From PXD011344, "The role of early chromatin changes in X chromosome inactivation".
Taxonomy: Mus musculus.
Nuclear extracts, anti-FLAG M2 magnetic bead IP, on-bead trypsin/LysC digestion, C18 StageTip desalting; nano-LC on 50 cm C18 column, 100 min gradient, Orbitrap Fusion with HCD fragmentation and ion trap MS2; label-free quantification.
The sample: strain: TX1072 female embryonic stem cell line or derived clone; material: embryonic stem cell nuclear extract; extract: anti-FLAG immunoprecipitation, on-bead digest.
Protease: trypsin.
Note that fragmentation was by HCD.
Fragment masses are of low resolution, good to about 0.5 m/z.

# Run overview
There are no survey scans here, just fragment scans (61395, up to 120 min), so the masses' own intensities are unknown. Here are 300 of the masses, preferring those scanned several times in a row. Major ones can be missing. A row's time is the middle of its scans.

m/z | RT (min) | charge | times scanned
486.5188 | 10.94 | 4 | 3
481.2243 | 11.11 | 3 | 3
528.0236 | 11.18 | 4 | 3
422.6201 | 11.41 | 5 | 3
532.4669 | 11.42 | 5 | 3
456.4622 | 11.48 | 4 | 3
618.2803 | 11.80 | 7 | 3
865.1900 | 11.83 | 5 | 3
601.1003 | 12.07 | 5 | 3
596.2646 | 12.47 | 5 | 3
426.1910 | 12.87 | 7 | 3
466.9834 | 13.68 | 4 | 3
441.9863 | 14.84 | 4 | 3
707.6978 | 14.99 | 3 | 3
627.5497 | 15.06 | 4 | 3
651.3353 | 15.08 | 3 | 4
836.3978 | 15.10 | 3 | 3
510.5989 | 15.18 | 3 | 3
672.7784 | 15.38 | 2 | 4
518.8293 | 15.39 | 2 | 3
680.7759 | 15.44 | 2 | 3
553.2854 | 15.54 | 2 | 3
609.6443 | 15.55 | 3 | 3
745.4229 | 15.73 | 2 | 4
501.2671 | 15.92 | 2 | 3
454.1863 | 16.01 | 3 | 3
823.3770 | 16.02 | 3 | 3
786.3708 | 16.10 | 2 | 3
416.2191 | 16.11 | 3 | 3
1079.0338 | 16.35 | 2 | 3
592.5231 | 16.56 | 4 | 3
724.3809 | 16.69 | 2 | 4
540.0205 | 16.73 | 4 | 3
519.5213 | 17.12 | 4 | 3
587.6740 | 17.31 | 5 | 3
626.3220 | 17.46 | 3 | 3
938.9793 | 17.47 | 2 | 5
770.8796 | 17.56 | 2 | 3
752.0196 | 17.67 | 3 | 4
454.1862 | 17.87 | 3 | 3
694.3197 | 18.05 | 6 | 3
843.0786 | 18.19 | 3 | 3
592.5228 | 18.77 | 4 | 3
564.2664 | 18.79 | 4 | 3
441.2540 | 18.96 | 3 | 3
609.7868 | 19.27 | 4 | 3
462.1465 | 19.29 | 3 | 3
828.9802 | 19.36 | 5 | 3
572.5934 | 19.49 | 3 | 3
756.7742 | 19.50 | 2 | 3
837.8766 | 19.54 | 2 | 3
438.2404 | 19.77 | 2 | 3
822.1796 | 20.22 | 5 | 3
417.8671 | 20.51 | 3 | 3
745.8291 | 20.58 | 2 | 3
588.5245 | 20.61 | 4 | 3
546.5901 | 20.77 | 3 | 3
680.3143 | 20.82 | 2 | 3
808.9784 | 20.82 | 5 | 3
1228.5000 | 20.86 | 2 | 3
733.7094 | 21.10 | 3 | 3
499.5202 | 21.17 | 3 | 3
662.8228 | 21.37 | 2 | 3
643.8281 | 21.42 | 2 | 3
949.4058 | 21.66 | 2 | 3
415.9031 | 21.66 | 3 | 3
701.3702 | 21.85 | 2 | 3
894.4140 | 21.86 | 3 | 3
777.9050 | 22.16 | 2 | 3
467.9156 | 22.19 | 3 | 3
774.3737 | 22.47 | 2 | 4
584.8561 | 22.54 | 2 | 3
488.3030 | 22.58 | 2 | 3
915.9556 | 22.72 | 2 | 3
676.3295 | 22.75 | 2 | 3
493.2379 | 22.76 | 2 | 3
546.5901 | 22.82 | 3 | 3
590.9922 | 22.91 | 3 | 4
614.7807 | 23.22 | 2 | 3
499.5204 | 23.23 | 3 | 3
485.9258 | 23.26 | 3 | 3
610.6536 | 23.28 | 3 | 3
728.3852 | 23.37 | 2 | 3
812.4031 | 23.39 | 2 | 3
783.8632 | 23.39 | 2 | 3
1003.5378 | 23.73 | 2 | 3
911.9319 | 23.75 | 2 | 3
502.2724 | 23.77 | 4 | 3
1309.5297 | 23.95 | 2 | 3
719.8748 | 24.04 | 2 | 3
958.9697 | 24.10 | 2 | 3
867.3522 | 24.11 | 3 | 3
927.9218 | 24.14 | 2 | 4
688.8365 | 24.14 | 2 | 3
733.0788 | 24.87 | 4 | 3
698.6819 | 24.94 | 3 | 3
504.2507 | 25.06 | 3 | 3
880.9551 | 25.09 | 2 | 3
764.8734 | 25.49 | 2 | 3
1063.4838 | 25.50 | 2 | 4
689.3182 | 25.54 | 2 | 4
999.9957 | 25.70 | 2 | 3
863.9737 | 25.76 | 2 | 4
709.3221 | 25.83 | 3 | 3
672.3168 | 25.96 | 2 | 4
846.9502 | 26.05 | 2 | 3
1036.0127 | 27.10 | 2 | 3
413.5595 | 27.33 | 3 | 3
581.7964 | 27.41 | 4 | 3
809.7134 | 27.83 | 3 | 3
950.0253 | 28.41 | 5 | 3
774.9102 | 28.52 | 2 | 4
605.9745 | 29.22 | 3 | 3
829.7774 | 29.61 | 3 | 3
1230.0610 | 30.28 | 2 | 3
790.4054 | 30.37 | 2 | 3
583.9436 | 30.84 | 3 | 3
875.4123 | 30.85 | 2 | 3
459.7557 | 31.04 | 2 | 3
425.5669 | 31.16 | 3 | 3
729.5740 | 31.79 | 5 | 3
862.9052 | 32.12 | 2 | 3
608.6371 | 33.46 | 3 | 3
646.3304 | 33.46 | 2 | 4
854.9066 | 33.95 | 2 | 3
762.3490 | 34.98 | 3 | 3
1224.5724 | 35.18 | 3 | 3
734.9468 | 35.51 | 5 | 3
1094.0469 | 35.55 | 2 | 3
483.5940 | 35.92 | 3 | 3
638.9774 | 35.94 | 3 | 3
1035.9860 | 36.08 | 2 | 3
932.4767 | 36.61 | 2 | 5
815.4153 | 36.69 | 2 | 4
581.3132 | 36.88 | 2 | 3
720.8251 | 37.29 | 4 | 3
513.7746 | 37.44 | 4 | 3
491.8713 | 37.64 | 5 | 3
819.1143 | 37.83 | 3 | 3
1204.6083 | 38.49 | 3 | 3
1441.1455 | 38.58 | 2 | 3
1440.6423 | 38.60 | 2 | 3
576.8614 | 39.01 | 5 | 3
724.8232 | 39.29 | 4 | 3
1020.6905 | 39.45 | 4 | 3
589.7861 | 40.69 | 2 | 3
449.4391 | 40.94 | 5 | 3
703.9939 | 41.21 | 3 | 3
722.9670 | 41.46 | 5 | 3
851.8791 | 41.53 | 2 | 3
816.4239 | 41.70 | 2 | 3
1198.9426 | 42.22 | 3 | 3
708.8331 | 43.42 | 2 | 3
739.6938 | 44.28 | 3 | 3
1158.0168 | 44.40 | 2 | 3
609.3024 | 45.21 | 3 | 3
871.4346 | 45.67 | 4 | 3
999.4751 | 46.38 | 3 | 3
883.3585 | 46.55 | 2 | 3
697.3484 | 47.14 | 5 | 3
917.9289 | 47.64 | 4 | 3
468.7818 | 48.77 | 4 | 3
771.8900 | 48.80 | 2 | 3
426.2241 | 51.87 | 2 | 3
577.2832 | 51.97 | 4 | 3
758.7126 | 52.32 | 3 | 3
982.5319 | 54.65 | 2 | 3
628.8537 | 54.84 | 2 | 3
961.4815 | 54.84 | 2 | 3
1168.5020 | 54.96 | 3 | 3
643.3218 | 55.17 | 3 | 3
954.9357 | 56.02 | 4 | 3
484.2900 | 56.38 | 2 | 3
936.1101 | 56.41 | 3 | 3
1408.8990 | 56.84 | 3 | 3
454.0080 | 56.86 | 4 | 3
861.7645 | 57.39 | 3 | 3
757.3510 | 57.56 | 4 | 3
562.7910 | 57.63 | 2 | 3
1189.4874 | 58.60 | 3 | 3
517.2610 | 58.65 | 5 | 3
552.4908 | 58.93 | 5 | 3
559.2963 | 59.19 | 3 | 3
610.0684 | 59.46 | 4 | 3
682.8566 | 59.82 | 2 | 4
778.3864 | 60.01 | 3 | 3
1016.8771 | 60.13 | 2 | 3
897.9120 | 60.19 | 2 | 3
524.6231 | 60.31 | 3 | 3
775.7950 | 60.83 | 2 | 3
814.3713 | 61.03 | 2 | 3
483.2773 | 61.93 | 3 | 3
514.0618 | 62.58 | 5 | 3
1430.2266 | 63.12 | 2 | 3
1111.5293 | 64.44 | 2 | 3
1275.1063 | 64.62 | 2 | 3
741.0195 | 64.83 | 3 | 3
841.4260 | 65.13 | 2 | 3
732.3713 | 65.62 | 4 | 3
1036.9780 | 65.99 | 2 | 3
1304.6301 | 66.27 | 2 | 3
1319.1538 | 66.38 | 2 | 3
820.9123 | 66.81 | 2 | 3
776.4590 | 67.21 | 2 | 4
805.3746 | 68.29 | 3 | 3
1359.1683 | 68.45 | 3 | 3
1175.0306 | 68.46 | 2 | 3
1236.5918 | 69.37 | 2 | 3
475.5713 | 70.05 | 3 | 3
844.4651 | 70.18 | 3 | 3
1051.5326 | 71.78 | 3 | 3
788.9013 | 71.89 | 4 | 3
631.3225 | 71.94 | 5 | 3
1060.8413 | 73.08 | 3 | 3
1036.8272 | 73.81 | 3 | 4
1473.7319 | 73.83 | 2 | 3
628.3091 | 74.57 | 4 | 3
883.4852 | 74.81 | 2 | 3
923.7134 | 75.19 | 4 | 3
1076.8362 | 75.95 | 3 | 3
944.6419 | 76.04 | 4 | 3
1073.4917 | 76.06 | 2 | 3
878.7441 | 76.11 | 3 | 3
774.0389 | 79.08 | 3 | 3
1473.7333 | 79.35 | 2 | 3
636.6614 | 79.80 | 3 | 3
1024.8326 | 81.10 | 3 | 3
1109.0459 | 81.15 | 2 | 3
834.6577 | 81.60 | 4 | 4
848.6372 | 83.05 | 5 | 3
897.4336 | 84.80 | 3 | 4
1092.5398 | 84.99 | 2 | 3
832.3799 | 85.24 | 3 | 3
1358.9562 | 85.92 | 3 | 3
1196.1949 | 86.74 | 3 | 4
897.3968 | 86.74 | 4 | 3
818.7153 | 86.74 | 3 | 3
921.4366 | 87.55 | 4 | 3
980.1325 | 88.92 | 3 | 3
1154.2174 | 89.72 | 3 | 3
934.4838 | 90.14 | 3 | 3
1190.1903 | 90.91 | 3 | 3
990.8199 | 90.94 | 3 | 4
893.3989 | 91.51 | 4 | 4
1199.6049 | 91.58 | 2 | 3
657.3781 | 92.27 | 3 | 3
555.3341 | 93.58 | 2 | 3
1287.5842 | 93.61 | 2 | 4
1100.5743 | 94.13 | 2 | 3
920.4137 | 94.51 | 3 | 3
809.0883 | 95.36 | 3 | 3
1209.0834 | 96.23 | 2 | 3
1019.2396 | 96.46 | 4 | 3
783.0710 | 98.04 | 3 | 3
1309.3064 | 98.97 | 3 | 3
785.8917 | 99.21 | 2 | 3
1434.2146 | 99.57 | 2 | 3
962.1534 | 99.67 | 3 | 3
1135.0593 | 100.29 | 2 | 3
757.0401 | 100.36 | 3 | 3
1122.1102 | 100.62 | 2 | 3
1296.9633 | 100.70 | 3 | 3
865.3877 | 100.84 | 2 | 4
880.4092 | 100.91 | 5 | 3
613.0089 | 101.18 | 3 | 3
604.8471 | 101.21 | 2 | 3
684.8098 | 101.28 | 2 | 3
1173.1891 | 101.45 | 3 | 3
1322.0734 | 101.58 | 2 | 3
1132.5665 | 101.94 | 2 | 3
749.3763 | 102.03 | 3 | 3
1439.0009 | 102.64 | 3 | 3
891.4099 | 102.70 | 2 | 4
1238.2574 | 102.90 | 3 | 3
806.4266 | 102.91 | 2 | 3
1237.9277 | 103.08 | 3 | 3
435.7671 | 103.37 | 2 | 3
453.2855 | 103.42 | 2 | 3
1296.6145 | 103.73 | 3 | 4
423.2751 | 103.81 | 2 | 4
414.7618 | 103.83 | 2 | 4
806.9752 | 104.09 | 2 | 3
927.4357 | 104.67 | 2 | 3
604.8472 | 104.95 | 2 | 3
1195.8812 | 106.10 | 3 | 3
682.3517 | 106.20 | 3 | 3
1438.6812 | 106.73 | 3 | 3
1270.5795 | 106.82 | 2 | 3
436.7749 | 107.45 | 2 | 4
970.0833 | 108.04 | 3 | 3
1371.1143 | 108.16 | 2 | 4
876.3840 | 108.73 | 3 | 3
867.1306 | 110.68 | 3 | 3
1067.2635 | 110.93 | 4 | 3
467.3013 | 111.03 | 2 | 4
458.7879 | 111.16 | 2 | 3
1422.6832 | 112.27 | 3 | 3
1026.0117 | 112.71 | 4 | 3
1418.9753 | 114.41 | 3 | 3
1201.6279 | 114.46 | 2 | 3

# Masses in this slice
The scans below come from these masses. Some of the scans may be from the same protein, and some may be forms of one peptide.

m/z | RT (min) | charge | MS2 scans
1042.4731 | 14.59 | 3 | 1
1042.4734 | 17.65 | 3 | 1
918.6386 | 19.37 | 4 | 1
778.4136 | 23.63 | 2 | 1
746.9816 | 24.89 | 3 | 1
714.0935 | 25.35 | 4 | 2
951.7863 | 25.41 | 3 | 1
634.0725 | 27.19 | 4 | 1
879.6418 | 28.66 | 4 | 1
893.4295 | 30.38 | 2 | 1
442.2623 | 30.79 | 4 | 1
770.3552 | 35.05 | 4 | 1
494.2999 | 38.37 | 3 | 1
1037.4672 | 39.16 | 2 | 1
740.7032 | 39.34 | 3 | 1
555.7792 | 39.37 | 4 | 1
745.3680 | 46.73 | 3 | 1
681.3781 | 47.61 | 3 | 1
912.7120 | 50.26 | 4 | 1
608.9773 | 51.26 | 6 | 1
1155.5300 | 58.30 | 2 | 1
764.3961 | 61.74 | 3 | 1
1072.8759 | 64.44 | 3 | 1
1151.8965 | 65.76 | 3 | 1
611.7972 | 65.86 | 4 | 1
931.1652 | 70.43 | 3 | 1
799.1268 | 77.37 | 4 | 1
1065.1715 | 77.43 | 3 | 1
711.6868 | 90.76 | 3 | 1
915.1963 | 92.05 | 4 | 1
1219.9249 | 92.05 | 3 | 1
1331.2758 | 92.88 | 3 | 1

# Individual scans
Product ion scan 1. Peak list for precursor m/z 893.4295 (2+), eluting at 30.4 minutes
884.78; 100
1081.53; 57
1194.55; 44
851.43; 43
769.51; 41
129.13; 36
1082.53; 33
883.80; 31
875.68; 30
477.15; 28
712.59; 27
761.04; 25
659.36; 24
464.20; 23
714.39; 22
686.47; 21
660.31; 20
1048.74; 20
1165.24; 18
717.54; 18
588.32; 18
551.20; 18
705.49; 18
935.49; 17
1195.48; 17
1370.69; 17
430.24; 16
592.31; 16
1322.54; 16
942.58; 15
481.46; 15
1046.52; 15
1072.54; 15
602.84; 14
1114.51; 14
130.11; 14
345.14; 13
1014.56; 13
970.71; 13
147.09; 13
First choice: FTNTQITEHYSTCIK (prob. 99%)
Annotation:
- 129.13: y1-H2O
- 147.09: y1
- 345.14: b3-H2O
- 464.20: b4 or y4
- 551.20: y5
- 592.31: b5
- 705.49: b6
- 712.59: y12²⁺ or b12²⁺
- 714.39: y6
- 769.51: y13²⁺
- 851.43: y7
- 884.78: p-H2O²⁺
- 935.49: b8
- 1072.54: b9
- 1081.53: y9
- 1082.53: y9 13C
- 1194.55: y10
- 1195.48: y10 13C
- 1322.54: b11 or y11

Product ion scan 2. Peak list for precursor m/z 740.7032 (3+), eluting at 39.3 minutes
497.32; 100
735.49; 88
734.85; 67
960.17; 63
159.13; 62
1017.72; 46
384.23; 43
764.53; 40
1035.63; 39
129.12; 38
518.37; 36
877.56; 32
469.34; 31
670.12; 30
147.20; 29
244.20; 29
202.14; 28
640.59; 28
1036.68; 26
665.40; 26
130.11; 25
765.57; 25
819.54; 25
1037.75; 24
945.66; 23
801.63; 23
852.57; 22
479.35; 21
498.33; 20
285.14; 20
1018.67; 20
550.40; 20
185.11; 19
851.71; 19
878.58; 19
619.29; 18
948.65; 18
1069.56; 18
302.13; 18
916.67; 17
First choice: WDSETHNESVSALVDKFKK (prob. 99%)
Annotation:
- 129.12: y1-H2O
- 147.20: y1
- 159.13: imm(W)
- 302.13: b2
- 518.37: y9²⁺
- 550.40: y4
- 619.29: b5
- 640.59: y17³⁺
- 665.40: y5
- 734.85: p-H2O³⁺
- 764.53: y6
- 765.57: y6 13C
- 801.63: y14²⁺
- 877.56: y7
- 878.58: y7 13C
- 916.67: y16²⁺
- 948.65: y8
- 960.17: y17²⁺
- 1017.72: y18²⁺
- 1035.63: y9
- 1036.68: y9 13C

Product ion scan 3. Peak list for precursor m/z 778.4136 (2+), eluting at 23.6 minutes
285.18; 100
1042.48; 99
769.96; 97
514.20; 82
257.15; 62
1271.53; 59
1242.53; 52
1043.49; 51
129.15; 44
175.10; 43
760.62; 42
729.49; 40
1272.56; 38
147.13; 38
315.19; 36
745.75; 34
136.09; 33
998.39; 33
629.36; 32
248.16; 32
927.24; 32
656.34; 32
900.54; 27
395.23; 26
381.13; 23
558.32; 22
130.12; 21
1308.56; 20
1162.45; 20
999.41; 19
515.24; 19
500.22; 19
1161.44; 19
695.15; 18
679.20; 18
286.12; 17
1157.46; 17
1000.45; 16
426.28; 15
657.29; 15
First choice: ARGQQDVLSSPLER (prob. 90%)
Annotation:
- 175.10: y1
- 257.15: a3
- 285.18: b3
- 395.23: b4-H2O
- 514.20: y4
- 515.24: y4 13C
- 656.34: b6
- 657.29: b6 13C
- 900.54: y8
- 1042.48: b10
- 1043.49: b10 13C
- 1271.53: y11
- 1272.56: y11 13C

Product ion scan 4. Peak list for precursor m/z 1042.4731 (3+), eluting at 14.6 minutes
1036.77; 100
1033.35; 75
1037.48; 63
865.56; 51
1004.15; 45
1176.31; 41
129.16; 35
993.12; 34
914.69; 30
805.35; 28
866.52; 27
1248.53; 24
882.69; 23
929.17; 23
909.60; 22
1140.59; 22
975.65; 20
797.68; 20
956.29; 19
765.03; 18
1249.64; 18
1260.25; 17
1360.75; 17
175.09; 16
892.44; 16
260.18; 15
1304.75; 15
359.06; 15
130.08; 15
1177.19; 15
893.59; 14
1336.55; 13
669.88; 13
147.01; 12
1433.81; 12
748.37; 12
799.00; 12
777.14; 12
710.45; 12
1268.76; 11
First choice: DSRPSQAAGDNQGDEAKEQTFSGGTSQDIK via the M+1 peak (prob. 85%)
Annotation:
- 129.16: y1-H2O
- 147.01: y1
- 175.09: a2
- 260.18: y2
- 359.06: b3
- 748.37: y7
- 765.03: b15²⁺
- 799.00: y15²⁺
- 805.35: y8
- 892.44: y9
- 929.17: b18²⁺
- 993.12: b19²⁺
- 1004.15: y29³⁺
- 1140.59: y11
- 1268.76: y12

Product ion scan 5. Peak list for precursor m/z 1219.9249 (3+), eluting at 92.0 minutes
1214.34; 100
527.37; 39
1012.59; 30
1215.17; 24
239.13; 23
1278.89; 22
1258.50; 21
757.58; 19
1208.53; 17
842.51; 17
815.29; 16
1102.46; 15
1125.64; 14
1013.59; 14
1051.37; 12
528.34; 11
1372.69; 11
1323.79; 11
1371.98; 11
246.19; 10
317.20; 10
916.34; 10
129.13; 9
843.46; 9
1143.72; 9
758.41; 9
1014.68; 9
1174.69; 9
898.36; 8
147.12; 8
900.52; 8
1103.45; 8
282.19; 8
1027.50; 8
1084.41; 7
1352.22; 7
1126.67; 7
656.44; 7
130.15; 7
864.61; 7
First choice: HTQESCETWGVNGETGTLVDMKELGIWEPLAVK (prob. 99%)
Annotation:
- 129.13: y1-H2O
- 147.12: y1
- 239.13: b2
- 246.19: y2
- 317.20: y3
- 527.37: y5
- 528.34: y5 13C
- 656.44: y6
- 757.58: y13²⁺
- 815.29: b7
- 842.51: y7
- 843.46: y7 13C
- 864.61: y15²⁺
- 898.36: b8-H2O
- 900.52: b17-H2O²⁺
- 916.34: b8
- 1012.59: y9
- 1013.59: y9 13C
- 1084.41: b9-H2O
- 1102.46: b9
- 1103.45: b9 13C
- 1125.64: y10
- 1126.67: y10 13C
- 1143.72: y21²⁺
- 1214.34: p-H2O³⁺
- 1258.50: b11
- 1278.89: y24²⁺
- 1323.79: b24²⁺
- 1352.22: b25²⁺
- 1371.98: y25²⁺
- 1372.69: b12

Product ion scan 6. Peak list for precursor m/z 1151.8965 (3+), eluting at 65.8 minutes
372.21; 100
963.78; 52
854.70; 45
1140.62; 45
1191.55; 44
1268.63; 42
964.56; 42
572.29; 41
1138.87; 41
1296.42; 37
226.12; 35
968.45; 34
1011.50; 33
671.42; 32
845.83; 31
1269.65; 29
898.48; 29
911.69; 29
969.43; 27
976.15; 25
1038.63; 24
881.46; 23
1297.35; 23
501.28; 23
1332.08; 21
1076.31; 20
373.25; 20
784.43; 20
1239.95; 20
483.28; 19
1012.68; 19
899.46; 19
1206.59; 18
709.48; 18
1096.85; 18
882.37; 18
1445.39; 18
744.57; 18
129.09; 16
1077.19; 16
First choice: TTQENGHISPENQGVDITTYQELNLVAEPQK (prob. 90%)
Annotation:
- 129.09: y1-H2O
- 372.21: y3
- 373.25: y3 13C
- 483.28: y4-H2O
- 501.28: y4
- 572.29: y5
- 671.42: y6
- 784.43: y7
- 845.83: b16-H2O²⁺ or b16-NH3²⁺
- 854.70: b16²⁺
- 881.46: b8 or y8-NH3
- 898.48: y8
- 899.46: y8 13C
- 968.45: b9
- 1011.50: y9
- 1012.68: y9 13C
- 1140.62: y10
- 1268.63: y11
- 1269.65: y11 13C

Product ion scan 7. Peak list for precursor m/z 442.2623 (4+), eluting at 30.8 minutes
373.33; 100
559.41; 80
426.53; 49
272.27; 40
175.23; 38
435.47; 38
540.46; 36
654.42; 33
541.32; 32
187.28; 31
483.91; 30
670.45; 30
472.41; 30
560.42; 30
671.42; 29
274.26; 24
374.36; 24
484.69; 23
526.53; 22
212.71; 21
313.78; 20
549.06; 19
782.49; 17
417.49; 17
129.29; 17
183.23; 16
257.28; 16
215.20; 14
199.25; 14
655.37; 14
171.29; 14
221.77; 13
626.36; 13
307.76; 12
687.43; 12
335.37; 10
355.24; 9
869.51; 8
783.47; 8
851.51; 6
First choice: ERSPALKSPLQSVVVR (prob. 99%)
Annotation:
- 175.23: y1
- 187.28: b3²⁺ or y3²⁺
- 257.28: y2-NH3
- 274.26: y2
- 355.24: b3-H2O or y3-H2O
- 373.33: y3
- 374.36: y3 13C
- 435.47: b8²⁺
- 472.41: y4
- 483.91: b9²⁺
- 540.46: b10²⁺
- 559.41: y5
- 560.42: y5 13C
- 654.42: b6
- 655.37: b6 13C
- 670.45: y6-NH3
- 687.43: y6
- 782.49: b7
- 783.47: b7 13C
- 851.51: b8-H2O
- 869.51: b8

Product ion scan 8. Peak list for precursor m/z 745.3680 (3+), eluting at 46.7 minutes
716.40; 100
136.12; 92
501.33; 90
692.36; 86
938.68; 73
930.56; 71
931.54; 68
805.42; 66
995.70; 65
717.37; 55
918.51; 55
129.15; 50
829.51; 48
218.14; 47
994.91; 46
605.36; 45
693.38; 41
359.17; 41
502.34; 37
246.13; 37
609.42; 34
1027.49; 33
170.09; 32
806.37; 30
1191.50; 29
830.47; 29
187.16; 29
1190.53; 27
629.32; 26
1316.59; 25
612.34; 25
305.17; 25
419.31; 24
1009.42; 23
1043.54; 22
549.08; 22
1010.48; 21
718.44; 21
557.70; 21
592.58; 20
First choice: NMIIDRENQCVIISGESGAGK (prob. 90%)
Annotation:
- 129.15: y1-H2O
- 187.16: y2-NH3
- 218.14: a2
- 246.13: b2
- 359.17: b3
- 419.31: y5
- 557.70: b9²⁺
- 605.36: y7
- 609.42: b10²⁺
- 692.36: y8
- 693.38: y8 13C
- 805.42: y9
- 806.37: y9 13C
- 918.51: y10
- 938.68: y18²⁺
- 994.91: y19²⁺
- 1316.59: b11

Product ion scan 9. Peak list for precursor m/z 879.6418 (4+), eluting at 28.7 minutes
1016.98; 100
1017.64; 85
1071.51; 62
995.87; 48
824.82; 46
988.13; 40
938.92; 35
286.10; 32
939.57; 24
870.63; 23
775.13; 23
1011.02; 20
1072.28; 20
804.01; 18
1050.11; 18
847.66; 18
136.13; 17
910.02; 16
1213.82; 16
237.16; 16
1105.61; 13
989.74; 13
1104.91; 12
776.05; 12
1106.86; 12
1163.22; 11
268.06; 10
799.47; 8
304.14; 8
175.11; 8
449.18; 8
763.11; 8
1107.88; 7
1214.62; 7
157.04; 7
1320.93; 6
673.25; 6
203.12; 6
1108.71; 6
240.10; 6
First choice: no reliable match

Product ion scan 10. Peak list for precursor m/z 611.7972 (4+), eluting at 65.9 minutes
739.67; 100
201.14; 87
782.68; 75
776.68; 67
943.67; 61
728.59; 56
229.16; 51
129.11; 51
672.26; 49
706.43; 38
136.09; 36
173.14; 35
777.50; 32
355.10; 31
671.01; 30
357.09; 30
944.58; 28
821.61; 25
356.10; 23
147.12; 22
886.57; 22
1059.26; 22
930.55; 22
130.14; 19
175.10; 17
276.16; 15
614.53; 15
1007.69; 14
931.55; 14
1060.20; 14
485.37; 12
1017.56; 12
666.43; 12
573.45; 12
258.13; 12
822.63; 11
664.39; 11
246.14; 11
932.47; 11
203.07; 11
First choice: VEVCKDESVDLEEFRNYLEK (prob. 99%)
Annotation:
- 129.11: y1-H2O
- 136.09: imm(Y)
- 147.12: y1
- 201.14: a2
- 229.16: b2
- 258.13: y2-H2O
- 276.16: y2
- 485.37: y7²⁺
- 614.53: y9²⁺
- 666.43: y5
- 671.01: y10²⁺
- 672.26: y16³⁺
- 706.43: y17³⁺
- 728.59: y11²⁺
- 739.67: y18³⁺
- 782.68: y19³⁺
- 821.61: y13²⁺
- 943.67: y15²⁺
- 1007.69: y16²⁺
- 1059.26: y17²⁺

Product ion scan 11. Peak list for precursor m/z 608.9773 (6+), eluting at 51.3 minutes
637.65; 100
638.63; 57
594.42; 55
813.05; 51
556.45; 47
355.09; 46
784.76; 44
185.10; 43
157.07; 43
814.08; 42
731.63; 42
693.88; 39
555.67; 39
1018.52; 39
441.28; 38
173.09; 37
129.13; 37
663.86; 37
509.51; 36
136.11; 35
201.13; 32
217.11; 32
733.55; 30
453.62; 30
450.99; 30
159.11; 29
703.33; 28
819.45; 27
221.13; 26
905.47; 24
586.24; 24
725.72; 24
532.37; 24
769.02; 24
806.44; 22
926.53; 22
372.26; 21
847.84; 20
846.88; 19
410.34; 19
First choice: unassigned

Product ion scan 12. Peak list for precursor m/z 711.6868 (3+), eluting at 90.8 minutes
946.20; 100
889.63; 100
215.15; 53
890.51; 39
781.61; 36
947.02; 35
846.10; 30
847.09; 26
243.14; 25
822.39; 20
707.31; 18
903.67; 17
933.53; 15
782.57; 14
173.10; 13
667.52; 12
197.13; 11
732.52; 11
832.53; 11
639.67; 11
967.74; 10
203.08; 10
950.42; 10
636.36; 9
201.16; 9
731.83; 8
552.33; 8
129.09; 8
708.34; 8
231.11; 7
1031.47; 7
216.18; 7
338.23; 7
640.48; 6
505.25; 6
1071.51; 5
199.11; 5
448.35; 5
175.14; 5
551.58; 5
First choice: EILSEVERNLQDAMQVCR (prob. 99%)
Annotation:
- 175.14: y1
- 215.15: a2
- 243.14: b2
- 338.23: b3-H2O
- 505.25: y4
- 636.36: y5
- 667.52: y11²⁺
- 707.31: y6
- 708.34: y6 13C
- 731.83: y12²⁺
- 781.61: y13²⁺
- 822.39: y7
- 846.10: y14²⁺
- 889.63: y15²⁺
- 946.20: y16²⁺
- 950.42: y8

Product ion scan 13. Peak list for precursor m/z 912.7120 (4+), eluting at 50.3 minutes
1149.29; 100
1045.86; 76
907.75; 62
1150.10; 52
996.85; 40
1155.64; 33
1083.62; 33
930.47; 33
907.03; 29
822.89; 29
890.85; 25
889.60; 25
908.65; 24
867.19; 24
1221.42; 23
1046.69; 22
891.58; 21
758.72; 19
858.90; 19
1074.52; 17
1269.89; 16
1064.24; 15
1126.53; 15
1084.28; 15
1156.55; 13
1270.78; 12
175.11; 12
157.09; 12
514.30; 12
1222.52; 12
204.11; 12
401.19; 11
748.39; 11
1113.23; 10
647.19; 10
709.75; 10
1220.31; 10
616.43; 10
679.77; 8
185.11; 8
First choice: SPSELFAQHIVTIVHHVKEHHFGSSGMTLHER (prob. 90%)
Annotation:
- 157.09: a2 or y1-H2O
- 175.11: y1
- 185.11: b2
- 401.19: b4
- 514.30: b5
- 679.77: y12²⁺
- 709.75: y18³⁺
- 748.39: y13²⁺
- 858.90: b22³⁺
- 907.03: b24³⁺
- 930.47: y8
- 996.85: y26³⁺
- 1045.86: y27³⁺
- 1074.52: y10
- 1083.62: y28³⁺
- 1113.23: y19²⁺
- 1126.53: y29³⁺
- 1155.64: y30³⁺
- 1220.31: y21²⁺
- 1221.42: y11
- 1222.52: y11 13C
- 1269.89: y22²⁺

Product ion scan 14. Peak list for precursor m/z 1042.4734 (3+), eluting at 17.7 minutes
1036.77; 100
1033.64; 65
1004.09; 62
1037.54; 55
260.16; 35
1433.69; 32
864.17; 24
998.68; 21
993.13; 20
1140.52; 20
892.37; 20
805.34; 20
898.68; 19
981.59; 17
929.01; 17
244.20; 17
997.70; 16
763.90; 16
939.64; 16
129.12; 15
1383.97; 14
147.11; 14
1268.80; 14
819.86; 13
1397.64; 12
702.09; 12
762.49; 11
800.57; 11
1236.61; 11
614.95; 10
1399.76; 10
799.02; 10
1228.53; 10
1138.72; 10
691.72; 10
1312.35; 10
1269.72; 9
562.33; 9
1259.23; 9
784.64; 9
First choice: DSRPSQAAGDNQGDEAKEQTFSGGTSQDIK via the M+1 peak (prob. 75%)
Annotation:
- 129.12: y1-H2O
- 147.11: y1
- 260.16: y2
- 799.02: y15²⁺
- 800.57: b16²⁺
- 805.34: y8
- 892.37: y9
- 929.01: b18²⁺
- 993.13: b19²⁺
- 1004.09: y29³⁺
- 1140.52: y11
- 1259.23: b25-H2O²⁺
- 1383.97: y27²⁺
- 1397.64: y13

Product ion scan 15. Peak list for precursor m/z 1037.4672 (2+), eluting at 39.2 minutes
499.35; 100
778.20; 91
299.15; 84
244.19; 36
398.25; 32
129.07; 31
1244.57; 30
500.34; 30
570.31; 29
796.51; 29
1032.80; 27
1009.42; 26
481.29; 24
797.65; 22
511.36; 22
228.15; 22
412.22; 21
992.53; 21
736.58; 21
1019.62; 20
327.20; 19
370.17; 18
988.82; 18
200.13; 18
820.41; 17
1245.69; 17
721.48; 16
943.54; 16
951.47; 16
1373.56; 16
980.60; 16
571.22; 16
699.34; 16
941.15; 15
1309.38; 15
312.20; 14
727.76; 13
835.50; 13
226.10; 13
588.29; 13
First choice: VAQVLSCEGEDEDEAPGTPK (prob. 99%)
Annotation:
- 129.07: y1-H2O
- 226.10: y2-H2O
- 244.19: y2
- 299.15: b3
- 327.20: y3-H2O
- 370.17: a4
- 398.25: b4
- 481.29: y5-H2O
- 499.35: y5
- 500.34: y5 13C
- 511.36: b5
- 570.31: y6
- 699.34: y7
- 943.54: y9
- 1244.57: y12
- 1245.69: y12 13C
- 1373.56: y13

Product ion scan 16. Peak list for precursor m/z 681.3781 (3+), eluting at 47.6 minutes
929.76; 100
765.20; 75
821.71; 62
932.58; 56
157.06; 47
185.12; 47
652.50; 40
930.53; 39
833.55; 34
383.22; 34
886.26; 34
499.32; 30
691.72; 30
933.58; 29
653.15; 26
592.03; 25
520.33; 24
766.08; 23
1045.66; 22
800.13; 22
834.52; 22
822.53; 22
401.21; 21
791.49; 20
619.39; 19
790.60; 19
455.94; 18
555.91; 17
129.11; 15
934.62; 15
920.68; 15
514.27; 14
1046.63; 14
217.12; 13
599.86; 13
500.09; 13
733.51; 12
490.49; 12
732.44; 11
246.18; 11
Relative to scan 13, this peptide measures about 1605.71 Da lighter. Shared peaks include that scan's b2, b4 and b5.
First choice: SPSELFAQHIVTIVHHVK (prob. 99%)
Annotation:
- 129.11: y1-H2O
- 157.06: a2
- 185.12: b2
- 246.18: y2
- 383.22: y3
- 401.21: b4
- 490.49: b9-H2O²⁺
- 499.32: b9²⁺
- 514.27: b5
- 520.33: y4
- 555.91: b10²⁺
- 592.03: y10²⁺
- 599.86: b16³⁺
- 619.39: y5
- 652.50: y17³⁺
- 691.72: y12²⁺
- 732.44: y6
- 765.20: y13²⁺
- 821.71: y14²⁺
- 833.55: y7
- 834.52: y7 13C
- 886.26: y15²⁺
- 920.68: y16-H2O²⁺
- 929.76: y16²⁺
- 932.58: y8
- 933.58: y8 13C
- 1045.66: y9
- 1046.63: y9 13C

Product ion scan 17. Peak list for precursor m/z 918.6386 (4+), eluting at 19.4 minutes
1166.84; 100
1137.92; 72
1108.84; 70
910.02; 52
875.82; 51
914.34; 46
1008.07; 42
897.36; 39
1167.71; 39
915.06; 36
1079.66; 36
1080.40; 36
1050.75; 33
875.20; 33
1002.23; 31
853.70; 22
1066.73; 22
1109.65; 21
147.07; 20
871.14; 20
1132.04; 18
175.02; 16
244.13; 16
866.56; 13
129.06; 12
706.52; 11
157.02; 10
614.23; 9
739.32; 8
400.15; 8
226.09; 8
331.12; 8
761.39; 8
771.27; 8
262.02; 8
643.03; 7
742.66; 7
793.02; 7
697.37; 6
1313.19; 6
First choice: SSSSSSQSSHSYKAEEYPEEAEEREESTSGFDK (prob. 99%)
Annotation:
- 129.06: y1-H2O
- 147.07: y1
- 157.02: b2-H2O
- 175.02: b2
- 244.13: b3-H2O or y2-H2O
- 331.12: b4-H2O
- 614.23: y16³⁺
- 643.03: y11²⁺
- 697.37: b14-H2O²⁺
- 706.52: b14²⁺
- 742.66: y13²⁺
- 771.27: b15²⁺
- 875.20: y22³⁺
- 914.34: p-H2O⁴⁺
- 1002.23: y17²⁺
- 1008.07: y26³⁺
- 1050.75: y27³⁺
- 1066.73: y18²⁺
- 1079.66: y28³⁺
- 1108.84: y29³⁺
- 1137.92: y30³⁺ or b31³⁺
- 1166.84: y20²⁺ or y31³⁺

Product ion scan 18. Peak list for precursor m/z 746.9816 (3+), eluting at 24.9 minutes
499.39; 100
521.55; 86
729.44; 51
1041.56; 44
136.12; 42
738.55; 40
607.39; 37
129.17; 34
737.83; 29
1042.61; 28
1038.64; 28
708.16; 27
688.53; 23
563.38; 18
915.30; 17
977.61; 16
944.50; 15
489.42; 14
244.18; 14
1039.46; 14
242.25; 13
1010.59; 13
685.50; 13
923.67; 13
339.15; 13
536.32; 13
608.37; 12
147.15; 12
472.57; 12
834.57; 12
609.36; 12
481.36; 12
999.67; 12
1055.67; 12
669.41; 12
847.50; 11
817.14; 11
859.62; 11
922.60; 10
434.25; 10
First choice: YGGDSDHPSDGETSVQPMMTK (prob. 90%)
Annotation:
- 129.17: y1-H2O
- 136.12: imm(Y)
- 147.15: y1
- 607.39: y5
- 608.37: y5 13C
- 817.14: b16²⁺
- 834.57: y7
- 1038.64: y20²⁺

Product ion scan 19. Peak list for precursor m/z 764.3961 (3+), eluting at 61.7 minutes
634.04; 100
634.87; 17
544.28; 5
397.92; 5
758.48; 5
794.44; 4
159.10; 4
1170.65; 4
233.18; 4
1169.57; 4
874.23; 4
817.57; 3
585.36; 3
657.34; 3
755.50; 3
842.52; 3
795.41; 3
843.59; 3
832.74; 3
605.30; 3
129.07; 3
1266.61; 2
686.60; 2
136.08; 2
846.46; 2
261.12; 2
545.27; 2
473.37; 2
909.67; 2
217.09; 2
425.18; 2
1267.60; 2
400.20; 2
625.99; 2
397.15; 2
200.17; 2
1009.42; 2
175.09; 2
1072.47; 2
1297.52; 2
First choice: SRVFDLQFSTDSIHLASPNR via the M+1 peak (prob. 90%)
Annotation:
- 175.09: y1
- 544.28: y5
- 545.27: y5 13C
- 605.30: b5
- 657.34: y6
- 794.44: y7
- 817.57: b14²⁺
- 846.46: b7
- 874.23: b15²⁺
- 909.67: b16²⁺

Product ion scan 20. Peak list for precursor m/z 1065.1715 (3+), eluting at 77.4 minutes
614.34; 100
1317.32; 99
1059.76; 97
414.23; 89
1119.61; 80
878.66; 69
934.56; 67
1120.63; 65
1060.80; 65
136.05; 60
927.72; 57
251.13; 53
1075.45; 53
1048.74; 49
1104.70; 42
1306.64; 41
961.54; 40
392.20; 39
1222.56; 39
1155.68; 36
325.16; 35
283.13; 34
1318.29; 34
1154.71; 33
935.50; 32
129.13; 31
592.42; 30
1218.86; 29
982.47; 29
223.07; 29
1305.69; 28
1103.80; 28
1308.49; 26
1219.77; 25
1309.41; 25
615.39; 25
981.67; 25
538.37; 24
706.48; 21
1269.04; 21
First choice: SYYFPVKNVIDGDLCEQFNSMEPNKQK (prob. 90%)
Annotation:
- 129.13: y1-H2O
- 136.05: imm(Y)
- 223.07: a2
- 251.13: b2
- 414.23: b3
- 538.37: y9²⁺
- 614.34: y5
- 615.39: y5 13C
- 878.66: y23³⁺
- 927.72: y24³⁺
- 934.56: y16²⁺
- 961.54: y8
- 982.47: b8-NH3
- 1048.74: y18²⁺
- 1075.45: y9
- 1218.86: y21²⁺
- 1222.56: y10
- 1269.04: y22²⁺
- 1317.32: y23²⁺

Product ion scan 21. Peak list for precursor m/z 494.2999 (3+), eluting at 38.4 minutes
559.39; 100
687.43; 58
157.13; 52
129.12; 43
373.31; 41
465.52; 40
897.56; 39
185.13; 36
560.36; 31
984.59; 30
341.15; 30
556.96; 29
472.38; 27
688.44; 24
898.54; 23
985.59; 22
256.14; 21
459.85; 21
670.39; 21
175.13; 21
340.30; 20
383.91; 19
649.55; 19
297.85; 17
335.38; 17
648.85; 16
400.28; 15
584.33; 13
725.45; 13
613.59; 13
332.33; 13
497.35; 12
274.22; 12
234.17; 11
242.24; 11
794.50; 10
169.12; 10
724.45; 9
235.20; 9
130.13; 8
Against scan 7, the neutral mass is about 285.14 Da lighter. Recurring here: scan 7's y1, y2, y3, y4, y5 and y6. Moved by the same mass: that scan's b7 to 497.35 (b5 here), b8 to 584.33 (b6 here).
First choice: SPALKSPLQSVVVR (prob. 99%)
Annotation:
- 157.13: a2 or y1-H2O
- 175.13: y1
- 185.13: b2
- 256.14: b3
- 274.22: y2
- 332.33: b7-H2O²⁺
- 341.15: b7²⁺ or a4
- 373.31: y3
- 465.52: y13³⁺
- 472.38: y4
- 497.35: b5
- 556.96: y10²⁺
- 559.39: y5
- 560.36: y5 13C
- 584.33: b6
- 613.59: y11²⁺
- 648.85: y12²⁺
- 670.39: y6-NH3
- 687.43: y6
- 688.44: y6 13C
- 794.50: b8
- 897.56: y8
- 898.54: y8 13C
- 984.59: y9
- 985.59: y9 13C

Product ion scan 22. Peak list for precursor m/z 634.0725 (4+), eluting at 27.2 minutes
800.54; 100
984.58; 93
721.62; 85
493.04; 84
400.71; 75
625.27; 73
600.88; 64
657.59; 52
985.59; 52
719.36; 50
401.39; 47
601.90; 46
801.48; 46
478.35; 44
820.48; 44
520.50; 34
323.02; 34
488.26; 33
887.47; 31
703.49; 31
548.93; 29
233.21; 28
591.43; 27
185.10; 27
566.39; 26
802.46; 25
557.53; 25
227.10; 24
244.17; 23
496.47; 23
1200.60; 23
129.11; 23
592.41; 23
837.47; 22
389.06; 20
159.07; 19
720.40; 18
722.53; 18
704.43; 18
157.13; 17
First choice: SRPYSAGTNGTGAISEPSPPKPSFK (prob. 99%)
Annotation:
- 129.11: y1-H2O
- 227.10: b2-NH3
- 244.17: b2
- 400.71: y7²⁺
- 478.35: y4
- 493.04: y9²⁺
- 496.47: b10²⁺
- 557.53: y10²⁺
- 566.39: b12-H2O²⁺ or y17-H2O³⁺
- 591.43: b5
- 600.88: y11²⁺
- 657.59: y12²⁺
- 703.49: y6
- 704.43: y6 13C
- 719.36: b7
- 720.40: b7 13C
- 721.62: y14²⁺
- 800.54: y7
- 801.48: y7 13C
- 820.48: b8
- 887.47: y8
- 984.58: y9
- 985.59: y9 13C
- 1200.60: y11

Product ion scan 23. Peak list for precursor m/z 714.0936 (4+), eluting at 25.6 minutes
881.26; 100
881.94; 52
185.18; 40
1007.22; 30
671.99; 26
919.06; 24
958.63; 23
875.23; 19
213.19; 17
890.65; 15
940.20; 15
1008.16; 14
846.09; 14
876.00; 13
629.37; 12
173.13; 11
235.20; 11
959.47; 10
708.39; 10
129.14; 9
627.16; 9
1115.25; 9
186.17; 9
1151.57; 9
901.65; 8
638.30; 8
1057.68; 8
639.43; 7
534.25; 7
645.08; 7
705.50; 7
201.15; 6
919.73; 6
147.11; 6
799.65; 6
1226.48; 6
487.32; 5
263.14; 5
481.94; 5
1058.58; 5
First choice: VLGGLGKDTPPQGEESHSGDGSTLETER (prob. 90%)
Annotation:
- 185.18: a2
- 213.19: b2
- 534.25: y4
- 629.37: y5-H2O
- 645.08: y12²⁺
- 671.99: y19³⁺
- 705.50: y20³⁺
- 846.09: y16²⁺
- 881.26: y26³⁺
- 919.06: y27³⁺
- 958.63: y18²⁺
- 1007.22: y19²⁺
- 1057.68: y20²⁺
- 1115.25: y21²⁺
- 1151.57: y11

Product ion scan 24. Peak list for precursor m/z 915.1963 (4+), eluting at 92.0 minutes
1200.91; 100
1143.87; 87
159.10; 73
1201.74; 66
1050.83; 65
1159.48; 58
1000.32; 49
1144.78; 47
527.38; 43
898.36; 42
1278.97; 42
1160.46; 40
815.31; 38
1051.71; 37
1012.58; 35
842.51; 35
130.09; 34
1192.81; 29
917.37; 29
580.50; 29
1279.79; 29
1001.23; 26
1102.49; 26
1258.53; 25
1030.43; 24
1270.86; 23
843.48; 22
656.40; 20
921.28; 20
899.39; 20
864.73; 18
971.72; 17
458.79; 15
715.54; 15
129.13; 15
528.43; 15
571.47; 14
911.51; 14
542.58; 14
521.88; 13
The same neutral mass as scan 5, in a different charge state and at about the same time. The peaks in common include that scan's b11, y5, y6, y7, y9, y15²⁺, y21²⁺ and y24²⁺.
First choice: HTQESCETWGVNGETGTLVDMKELGIWEPLAVK (prob. 99%)
Annotation:
- 129.13: y1-H2O
- 130.09: y1-NH3
- 159.10: imm(W)
- 458.79: b8²⁺
- 527.38: y5
- 528.43: y5 13C
- 580.50: b10²⁺
- 656.40: y6
- 715.54: b13²⁺
- 815.31: b7
- 842.51: y7
- 843.48: y7 13C
- 864.73: y15²⁺
- 898.36: b8-H2O
- 899.39: b8-H2O 13C
- 921.28: y16²⁺
- 971.72: y17²⁺
- 1000.32: y18²⁺
- 1012.58: y9
- 1050.83: y19²⁺
- 1102.49: b9
- 1143.87: y21²⁺
- 1159.48: b10
- 1160.46: b10 13C
- 1200.91: y22²⁺
- 1258.53: b11
- 1278.97: y24²⁺

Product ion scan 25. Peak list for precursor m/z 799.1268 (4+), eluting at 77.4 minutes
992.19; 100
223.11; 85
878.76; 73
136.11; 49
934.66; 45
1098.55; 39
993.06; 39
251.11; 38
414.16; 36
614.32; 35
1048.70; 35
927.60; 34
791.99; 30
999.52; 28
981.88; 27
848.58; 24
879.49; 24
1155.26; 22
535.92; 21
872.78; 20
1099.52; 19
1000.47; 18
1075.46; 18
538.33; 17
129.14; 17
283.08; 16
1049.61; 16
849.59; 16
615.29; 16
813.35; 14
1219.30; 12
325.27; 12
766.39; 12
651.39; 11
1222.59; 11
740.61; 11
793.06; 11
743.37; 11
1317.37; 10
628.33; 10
The same neutral mass as scan 20, at another charge and at about the same time. The peaks in common include that scan's y9²⁺, y10, y16²⁺, y18²⁺, y21²⁺, y23²⁺, y23³⁺ and y24³⁺.
First choice: SYYFPVKNVIDGDLCEQFNSMEPNKQK (prob. 99%)
Annotation:
- 129.14: y1-H2O
- 136.11: imm(Y)
- 223.11: a2
- 251.11: b2
- 414.16: b3
- 538.33: y9²⁺
- 614.32: y5
- 615.29: y5 13C
- 743.37: y6
- 791.99: y13²⁺
- 813.35: y21³⁺
- 848.58: y14²⁺
- 878.76: y23³⁺
- 927.60: y24³⁺
- 934.66: y16²⁺
- 981.88: y25³⁺
- 992.19: y17²⁺
- 999.52: b8
- 1000.47: b8 13C
- 1048.70: y18²⁺
- 1075.46: y9
- 1098.55: b9
- 1099.52: b9 13C
- 1155.26: y20²⁺
- 1219.30: y21²⁺
- 1222.59: y10
- 1317.37: y23²⁺

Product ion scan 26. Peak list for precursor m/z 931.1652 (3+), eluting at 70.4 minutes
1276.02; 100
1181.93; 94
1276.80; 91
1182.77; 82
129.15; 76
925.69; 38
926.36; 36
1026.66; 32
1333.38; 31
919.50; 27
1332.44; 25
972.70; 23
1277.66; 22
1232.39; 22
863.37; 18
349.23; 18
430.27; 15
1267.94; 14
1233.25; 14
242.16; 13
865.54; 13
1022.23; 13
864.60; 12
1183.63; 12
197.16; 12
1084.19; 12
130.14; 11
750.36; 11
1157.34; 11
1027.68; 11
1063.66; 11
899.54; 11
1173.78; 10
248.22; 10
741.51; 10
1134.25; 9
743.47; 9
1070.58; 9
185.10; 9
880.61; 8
First choice: KISTPVDVNNREMMLSIINSSITTK (prob. 90%)
Annotation:
- 129.15: y1-H2O
- 242.16: b2
- 248.22: y2
- 349.23: y3
- 430.27: b4
- 741.51: b7
- 750.36: y7
- 863.37: y8
- 899.54: b16-H2O²⁺
- 919.50: y16²⁺
- 1063.66: y10
- 1181.93: y21²⁺
- 1232.39: y22²⁺
- 1276.02: y23²⁺
- 1332.44: y24²⁺

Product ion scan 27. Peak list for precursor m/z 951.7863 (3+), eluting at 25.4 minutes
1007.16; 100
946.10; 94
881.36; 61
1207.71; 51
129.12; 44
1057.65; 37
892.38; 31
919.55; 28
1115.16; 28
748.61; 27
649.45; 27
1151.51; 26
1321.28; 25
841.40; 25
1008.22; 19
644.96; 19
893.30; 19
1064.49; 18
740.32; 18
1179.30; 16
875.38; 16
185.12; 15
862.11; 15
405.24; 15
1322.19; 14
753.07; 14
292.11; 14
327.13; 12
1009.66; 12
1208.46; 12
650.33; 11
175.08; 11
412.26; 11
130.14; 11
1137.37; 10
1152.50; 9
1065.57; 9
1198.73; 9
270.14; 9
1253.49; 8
The same neutral mass as scan 23, in a different charge state and at about the same time. Recurring here: scan 23's y11, y12²⁺, y19²⁺, y20²⁺, y21²⁺ and y26³⁺.
First choice: VLGGLGKDTPPQGEESHSGDGSTLETER (prob. 99%)
Annotation:
- 175.08: y1
- 185.12: a2
- 270.14: b3
- 327.13: b4
- 405.24: y3
- 412.26: a5 or b9-H2O²⁺
- 644.96: y12²⁺
- 740.32: b8
- 753.07: y14²⁺
- 841.40: b9
- 862.11: y25³⁺
- 875.38: y8-NH3 or y26-H2O³⁺
- 881.36: y26³⁺
- 892.38: y8
- 893.30: y8 13C
- 946.10: p-H2O³⁺
- 1007.16: y19²⁺
- 1057.65: y20²⁺
- 1064.49: y10
- 1065.57: y10 13C
- 1115.16: y21²⁺
- 1151.51: y11
- 1152.50: y11 13C
- 1179.30: y22²⁺
- 1198.73: y23-H2O²⁺
- 1207.71: y23²⁺
- 1321.28: y26²⁺

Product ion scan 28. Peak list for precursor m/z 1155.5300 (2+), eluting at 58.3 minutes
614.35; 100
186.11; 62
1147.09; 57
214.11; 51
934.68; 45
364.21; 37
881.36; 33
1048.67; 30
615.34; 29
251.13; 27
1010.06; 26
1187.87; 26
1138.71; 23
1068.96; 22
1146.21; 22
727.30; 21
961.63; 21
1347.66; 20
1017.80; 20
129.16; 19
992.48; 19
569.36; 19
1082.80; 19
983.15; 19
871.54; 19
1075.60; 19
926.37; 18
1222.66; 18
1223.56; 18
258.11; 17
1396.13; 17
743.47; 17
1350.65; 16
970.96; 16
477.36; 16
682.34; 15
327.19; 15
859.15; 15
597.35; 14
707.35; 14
First choice: NVIDGDLCEQFNSMEPNKQK via the M+1 peak (prob. 98%)
Annotation:
- 129.16: y1-H2O
- 186.11: a2
- 214.11: b2
- 258.11: y2-NH3
- 327.19: b3
- 597.35: y5-NH3 or b6-NH3
- 614.35: y5
- 615.34: y5 13C
- 727.30: b7
- 743.47: y6
- 934.68: y16²⁺
- 961.63: y8
- 983.15: y17-H2O²⁺
- 1048.67: y18²⁺
- 1075.60: y9
- 1146.21: p-H2O²⁺
- 1222.66: y10
- 1350.65: y11

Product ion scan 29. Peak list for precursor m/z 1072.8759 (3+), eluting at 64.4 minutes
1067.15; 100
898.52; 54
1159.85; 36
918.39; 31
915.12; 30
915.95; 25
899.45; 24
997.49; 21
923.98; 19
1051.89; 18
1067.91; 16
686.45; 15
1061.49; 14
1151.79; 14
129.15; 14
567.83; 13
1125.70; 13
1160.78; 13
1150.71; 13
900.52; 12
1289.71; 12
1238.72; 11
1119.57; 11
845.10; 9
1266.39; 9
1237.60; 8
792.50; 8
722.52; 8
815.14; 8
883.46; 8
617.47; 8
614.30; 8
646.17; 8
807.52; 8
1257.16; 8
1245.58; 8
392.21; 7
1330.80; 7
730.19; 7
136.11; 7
First choice: QQ(+0.98)STGSDRLSQTPESLDFLKVPDQGVAGVR (prob. 15%) / QQSTGSDRLSQ(+0.98)TPESLDFLKVPDQGVAGVR (prob. 10%) / Q(+0.98)QSTGSDRLSQTPESLDFLKVPDQGVAGVR (prob. 5%)
Annotation (best match):
- 392.21: y8-H2O²⁺
- 567.83: y16³⁺
- 646.17: b12²⁺
- 686.45: y7
- 807.52: y15²⁺
- 898.52: y9
- 899.45: y9 13C
- 997.49: y10
- 1061.49: b10
- 1067.15: p-H2O³⁺
- 1125.70: y11
- 1159.85: b21²⁺
- 1238.72: y12
- 1266.39: b23²⁺

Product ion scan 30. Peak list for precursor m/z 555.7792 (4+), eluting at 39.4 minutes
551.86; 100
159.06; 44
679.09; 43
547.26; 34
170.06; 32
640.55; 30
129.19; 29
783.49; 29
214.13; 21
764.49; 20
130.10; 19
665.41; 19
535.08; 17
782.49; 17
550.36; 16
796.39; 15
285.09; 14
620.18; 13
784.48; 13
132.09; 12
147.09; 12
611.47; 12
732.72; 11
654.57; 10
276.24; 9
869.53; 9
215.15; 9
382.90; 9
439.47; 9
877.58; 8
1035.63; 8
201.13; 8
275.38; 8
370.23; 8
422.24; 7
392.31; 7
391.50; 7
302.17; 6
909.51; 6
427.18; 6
Same neutral mass as scan 2, in a different charge state and at about the same time. Recurring here: scan 2's b2, y1, y4, y5, y6, y7, y9 and y17³⁺.
First choice: WDSETHNESVSALVDKFKK (prob. 99%)
Annotation:
- 129.19: y1-H2O
- 147.09: y1
- 159.06: imm(W)
- 275.38: y2
- 302.17: b2
- 382.90: y6²⁺
- 422.24: y3
- 439.47: y7²⁺
- 550.36: y4
- 611.47: y11²⁺ or y16³⁺
- 640.55: y17³⁺
- 665.41: y5
- 679.09: y18³⁺
- 732.72: y13²⁺
- 764.49: y6
- 877.58: y7
- 1035.63: y9

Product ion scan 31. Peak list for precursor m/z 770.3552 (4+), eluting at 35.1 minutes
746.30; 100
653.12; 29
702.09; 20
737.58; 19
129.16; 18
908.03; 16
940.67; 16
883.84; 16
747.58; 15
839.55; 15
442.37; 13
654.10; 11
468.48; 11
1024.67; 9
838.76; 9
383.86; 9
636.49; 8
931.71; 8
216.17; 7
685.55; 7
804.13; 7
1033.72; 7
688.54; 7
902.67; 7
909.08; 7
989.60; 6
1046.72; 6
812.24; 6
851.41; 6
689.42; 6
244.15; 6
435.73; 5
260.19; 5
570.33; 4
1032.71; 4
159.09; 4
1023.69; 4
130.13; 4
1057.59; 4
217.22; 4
First choice: MKDNEEREQNCDLAPSGEVS(+79.97)PVKPLGR (prob. 80%) / MKDNEEREQNCDLAPS(+79.97)GEVSPVKPLGR (prob. 10%)
Annotation (best match):
- 260.19: b2
- 383.86: y7²⁺
- 442.37: y4
- 468.48: y13³⁺
- 570.33: y5
- 653.12: y13-H3PO4²⁺
- 688.54: y14-H3PO4²⁺
- 702.09: y13²⁺
- 737.58: y14²⁺
- 746.30: p-H3PO4⁴⁺
- 838.76: b14²⁺
- 851.41: y16²⁺
- 908.03: y25-H3PO4³⁺
- 940.67: y25³⁺
- 1032.71: y9

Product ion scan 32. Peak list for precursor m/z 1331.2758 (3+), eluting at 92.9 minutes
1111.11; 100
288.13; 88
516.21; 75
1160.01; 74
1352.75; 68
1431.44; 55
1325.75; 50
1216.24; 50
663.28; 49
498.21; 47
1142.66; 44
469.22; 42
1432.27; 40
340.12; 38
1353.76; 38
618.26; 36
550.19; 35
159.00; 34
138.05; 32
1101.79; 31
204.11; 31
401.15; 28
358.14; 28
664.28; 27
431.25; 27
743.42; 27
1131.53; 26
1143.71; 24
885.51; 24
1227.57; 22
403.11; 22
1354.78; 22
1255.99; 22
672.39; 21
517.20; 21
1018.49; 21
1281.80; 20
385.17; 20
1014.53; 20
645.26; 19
First choice: SAELDFPLEEPDSMGGDSGSMDEKDPLGAEAAAGALGQVK (prob. 90%)
Annotation:
- 159.00: b2
- 288.13: b3
- 401.15: b4
- 431.25: y4
- 498.21: b5-H2O
- 516.21: b5
- 517.20: b5 13C
- 645.26: b6-H2O
- 663.28: b6
- 664.28: b6 13C
- 672.39: y7
- 743.42: y8
- 885.51: y10
- 1014.53: y11
- 1101.79: y23²⁺
- 1131.53: b10
- 1142.66: y13
- 1143.71: y13 13C
- 1216.24: y26²⁺
- 1281.80: y27²⁺
- 1352.75: y15
- 1353.76: y15 13C
- 1431.44: y30²⁺

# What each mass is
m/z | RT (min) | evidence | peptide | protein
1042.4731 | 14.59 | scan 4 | DSRPSQAAGDNQGDEAKEQTFSGGTSQDIK via the M+1 peak | Thrap3
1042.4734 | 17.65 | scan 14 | DSRPSQAAGDNQGDEAKEQTFSGGTSQDIK via the M+1 peak (uncertain) | Thrap3, if the peptide is right
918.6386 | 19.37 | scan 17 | SSSSSSQSSHSYKAEEYPEEAEEREESTSGFDK | Thrap3
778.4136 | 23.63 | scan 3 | ARGQQDVLSSPLER | Ncaph
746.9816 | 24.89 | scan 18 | YGGDSDHPSDGETSVQPMMTK | Dgcr8
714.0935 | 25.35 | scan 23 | VLGGLGKDTPPQGEESHSGDGSTLETER | Ncaph
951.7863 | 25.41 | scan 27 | VLGGLGKDTPPQGEESHSGDGSTLETER | Ncaph
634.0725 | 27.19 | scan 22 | SRPYSAGTNGTGAISEPSPPKPSFK | Spats2
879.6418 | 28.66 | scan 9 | unlabelled | -
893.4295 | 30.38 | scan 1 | FTNTQITEHYSTCIK | Ncaph
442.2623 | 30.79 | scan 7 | ERSPALKSPLQSVVVR | Thrap3
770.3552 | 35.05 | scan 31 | MKDNEEREQNCDLAPSGEVS(+79.97)PVKPLGR (site uncertain) | Dgcr8
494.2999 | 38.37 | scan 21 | SPALKSPLQSVVVR | Thrap3
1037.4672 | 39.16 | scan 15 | VAQVLSCEGEDEDEAPGTPK | Lig1
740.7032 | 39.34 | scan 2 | WDSETHNESVSALVDKFKK | Ncaph
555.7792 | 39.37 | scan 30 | WDSETHNESVSALVDKFKK | Ncaph
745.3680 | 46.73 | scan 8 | NMIIDRENQCVIISGESGAGK | Myo1e
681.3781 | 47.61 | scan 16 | SPSELFAQHIVTIVHHVK | Thrap3
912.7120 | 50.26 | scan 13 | SPSELFAQHIVTIVHHVKEHHFGSSGMTLHER | Thrap3
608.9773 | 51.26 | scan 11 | unlabelled | -
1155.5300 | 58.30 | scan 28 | NVIDGDLCEQFNSMEPNKQK via the M+1 peak | Sf3b3
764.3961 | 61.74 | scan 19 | SRVFDLQFSTDSIHLASPNR via the M+1 peak | Ncaph
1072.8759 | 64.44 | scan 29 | QQ(+0.98)STGSDRLSQTPESLDFLKVPDQGVAGVR (only a guess) | Myo1e, if the peptide is right
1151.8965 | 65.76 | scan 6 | TTQENGHISPENQGVDITTYQELNLVAEPQK | Ncaph
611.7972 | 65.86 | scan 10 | VEVCKDESVDLEEFRNYLEK | Dgcr8
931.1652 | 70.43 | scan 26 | KISTPVDVNNREMMLSIINSSITTK | Cct3
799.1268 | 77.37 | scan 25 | SYYFPVKNVIDGDLCEQFNSMEPNKQK | Sf3b3
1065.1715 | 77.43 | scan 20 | SYYFPVKNVIDGDLCEQFNSMEPNKQK | Sf3b3
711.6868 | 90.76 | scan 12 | EILSEVERNLQDAMQVCR | Cct3
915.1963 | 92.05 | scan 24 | HTQESCETWGVNGETGTLVDMKELGIWEPLAVK | Cct3
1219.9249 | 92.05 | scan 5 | HTQESCETWGVNGETGTLVDMKELGIWEPLAVK | Cct3
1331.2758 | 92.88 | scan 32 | SAELDFPLEEPDSMGGDSGSMDEKDPLGAEAAAGALGQVK | Dgcr8

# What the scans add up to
- Scans 1, 2, 3, 6, 19, 23, 27 and 30: 6 peptides of Condensin complex subunit 2 (Ncaph, Q8C156). These scans cover residues 16-29, 67-86, 97-111, 174-201, 321-339 and 587-617 of its 731 residues.
- Scans 4, 7, 13, 16, 17 and 21: 6 peptides of Thyroid hormone receptor-associated protein 3 (Thrap3, Q569Z6). These scans cover residues 186-215, 246-261, 619-650 and 776-808 of its 951 residues. Scan 14 may belong here too.
- Scans 5, 12, 24 and 26: 3 peptides of T-complex protein 1 subunit gamma (Cct3, P80318). These scans cover residues 139-163, 382-399 and 470-502 of its 545 residues.
- Scans 10, 18, 31 and 32: 4 peptides of Microprocessor complex subunit DGCR8 (Dgcr8, Q9EQM6). These scans cover residues 267-287, 358-424 and 427-446 of its 773 residues.
- Scans 20, 25 and 28: 2 peptides of Splicing factor 3B subunit 3 (Sf3b3, Q921M3). These scans cover residues 1165-1191 of its 1217 residues.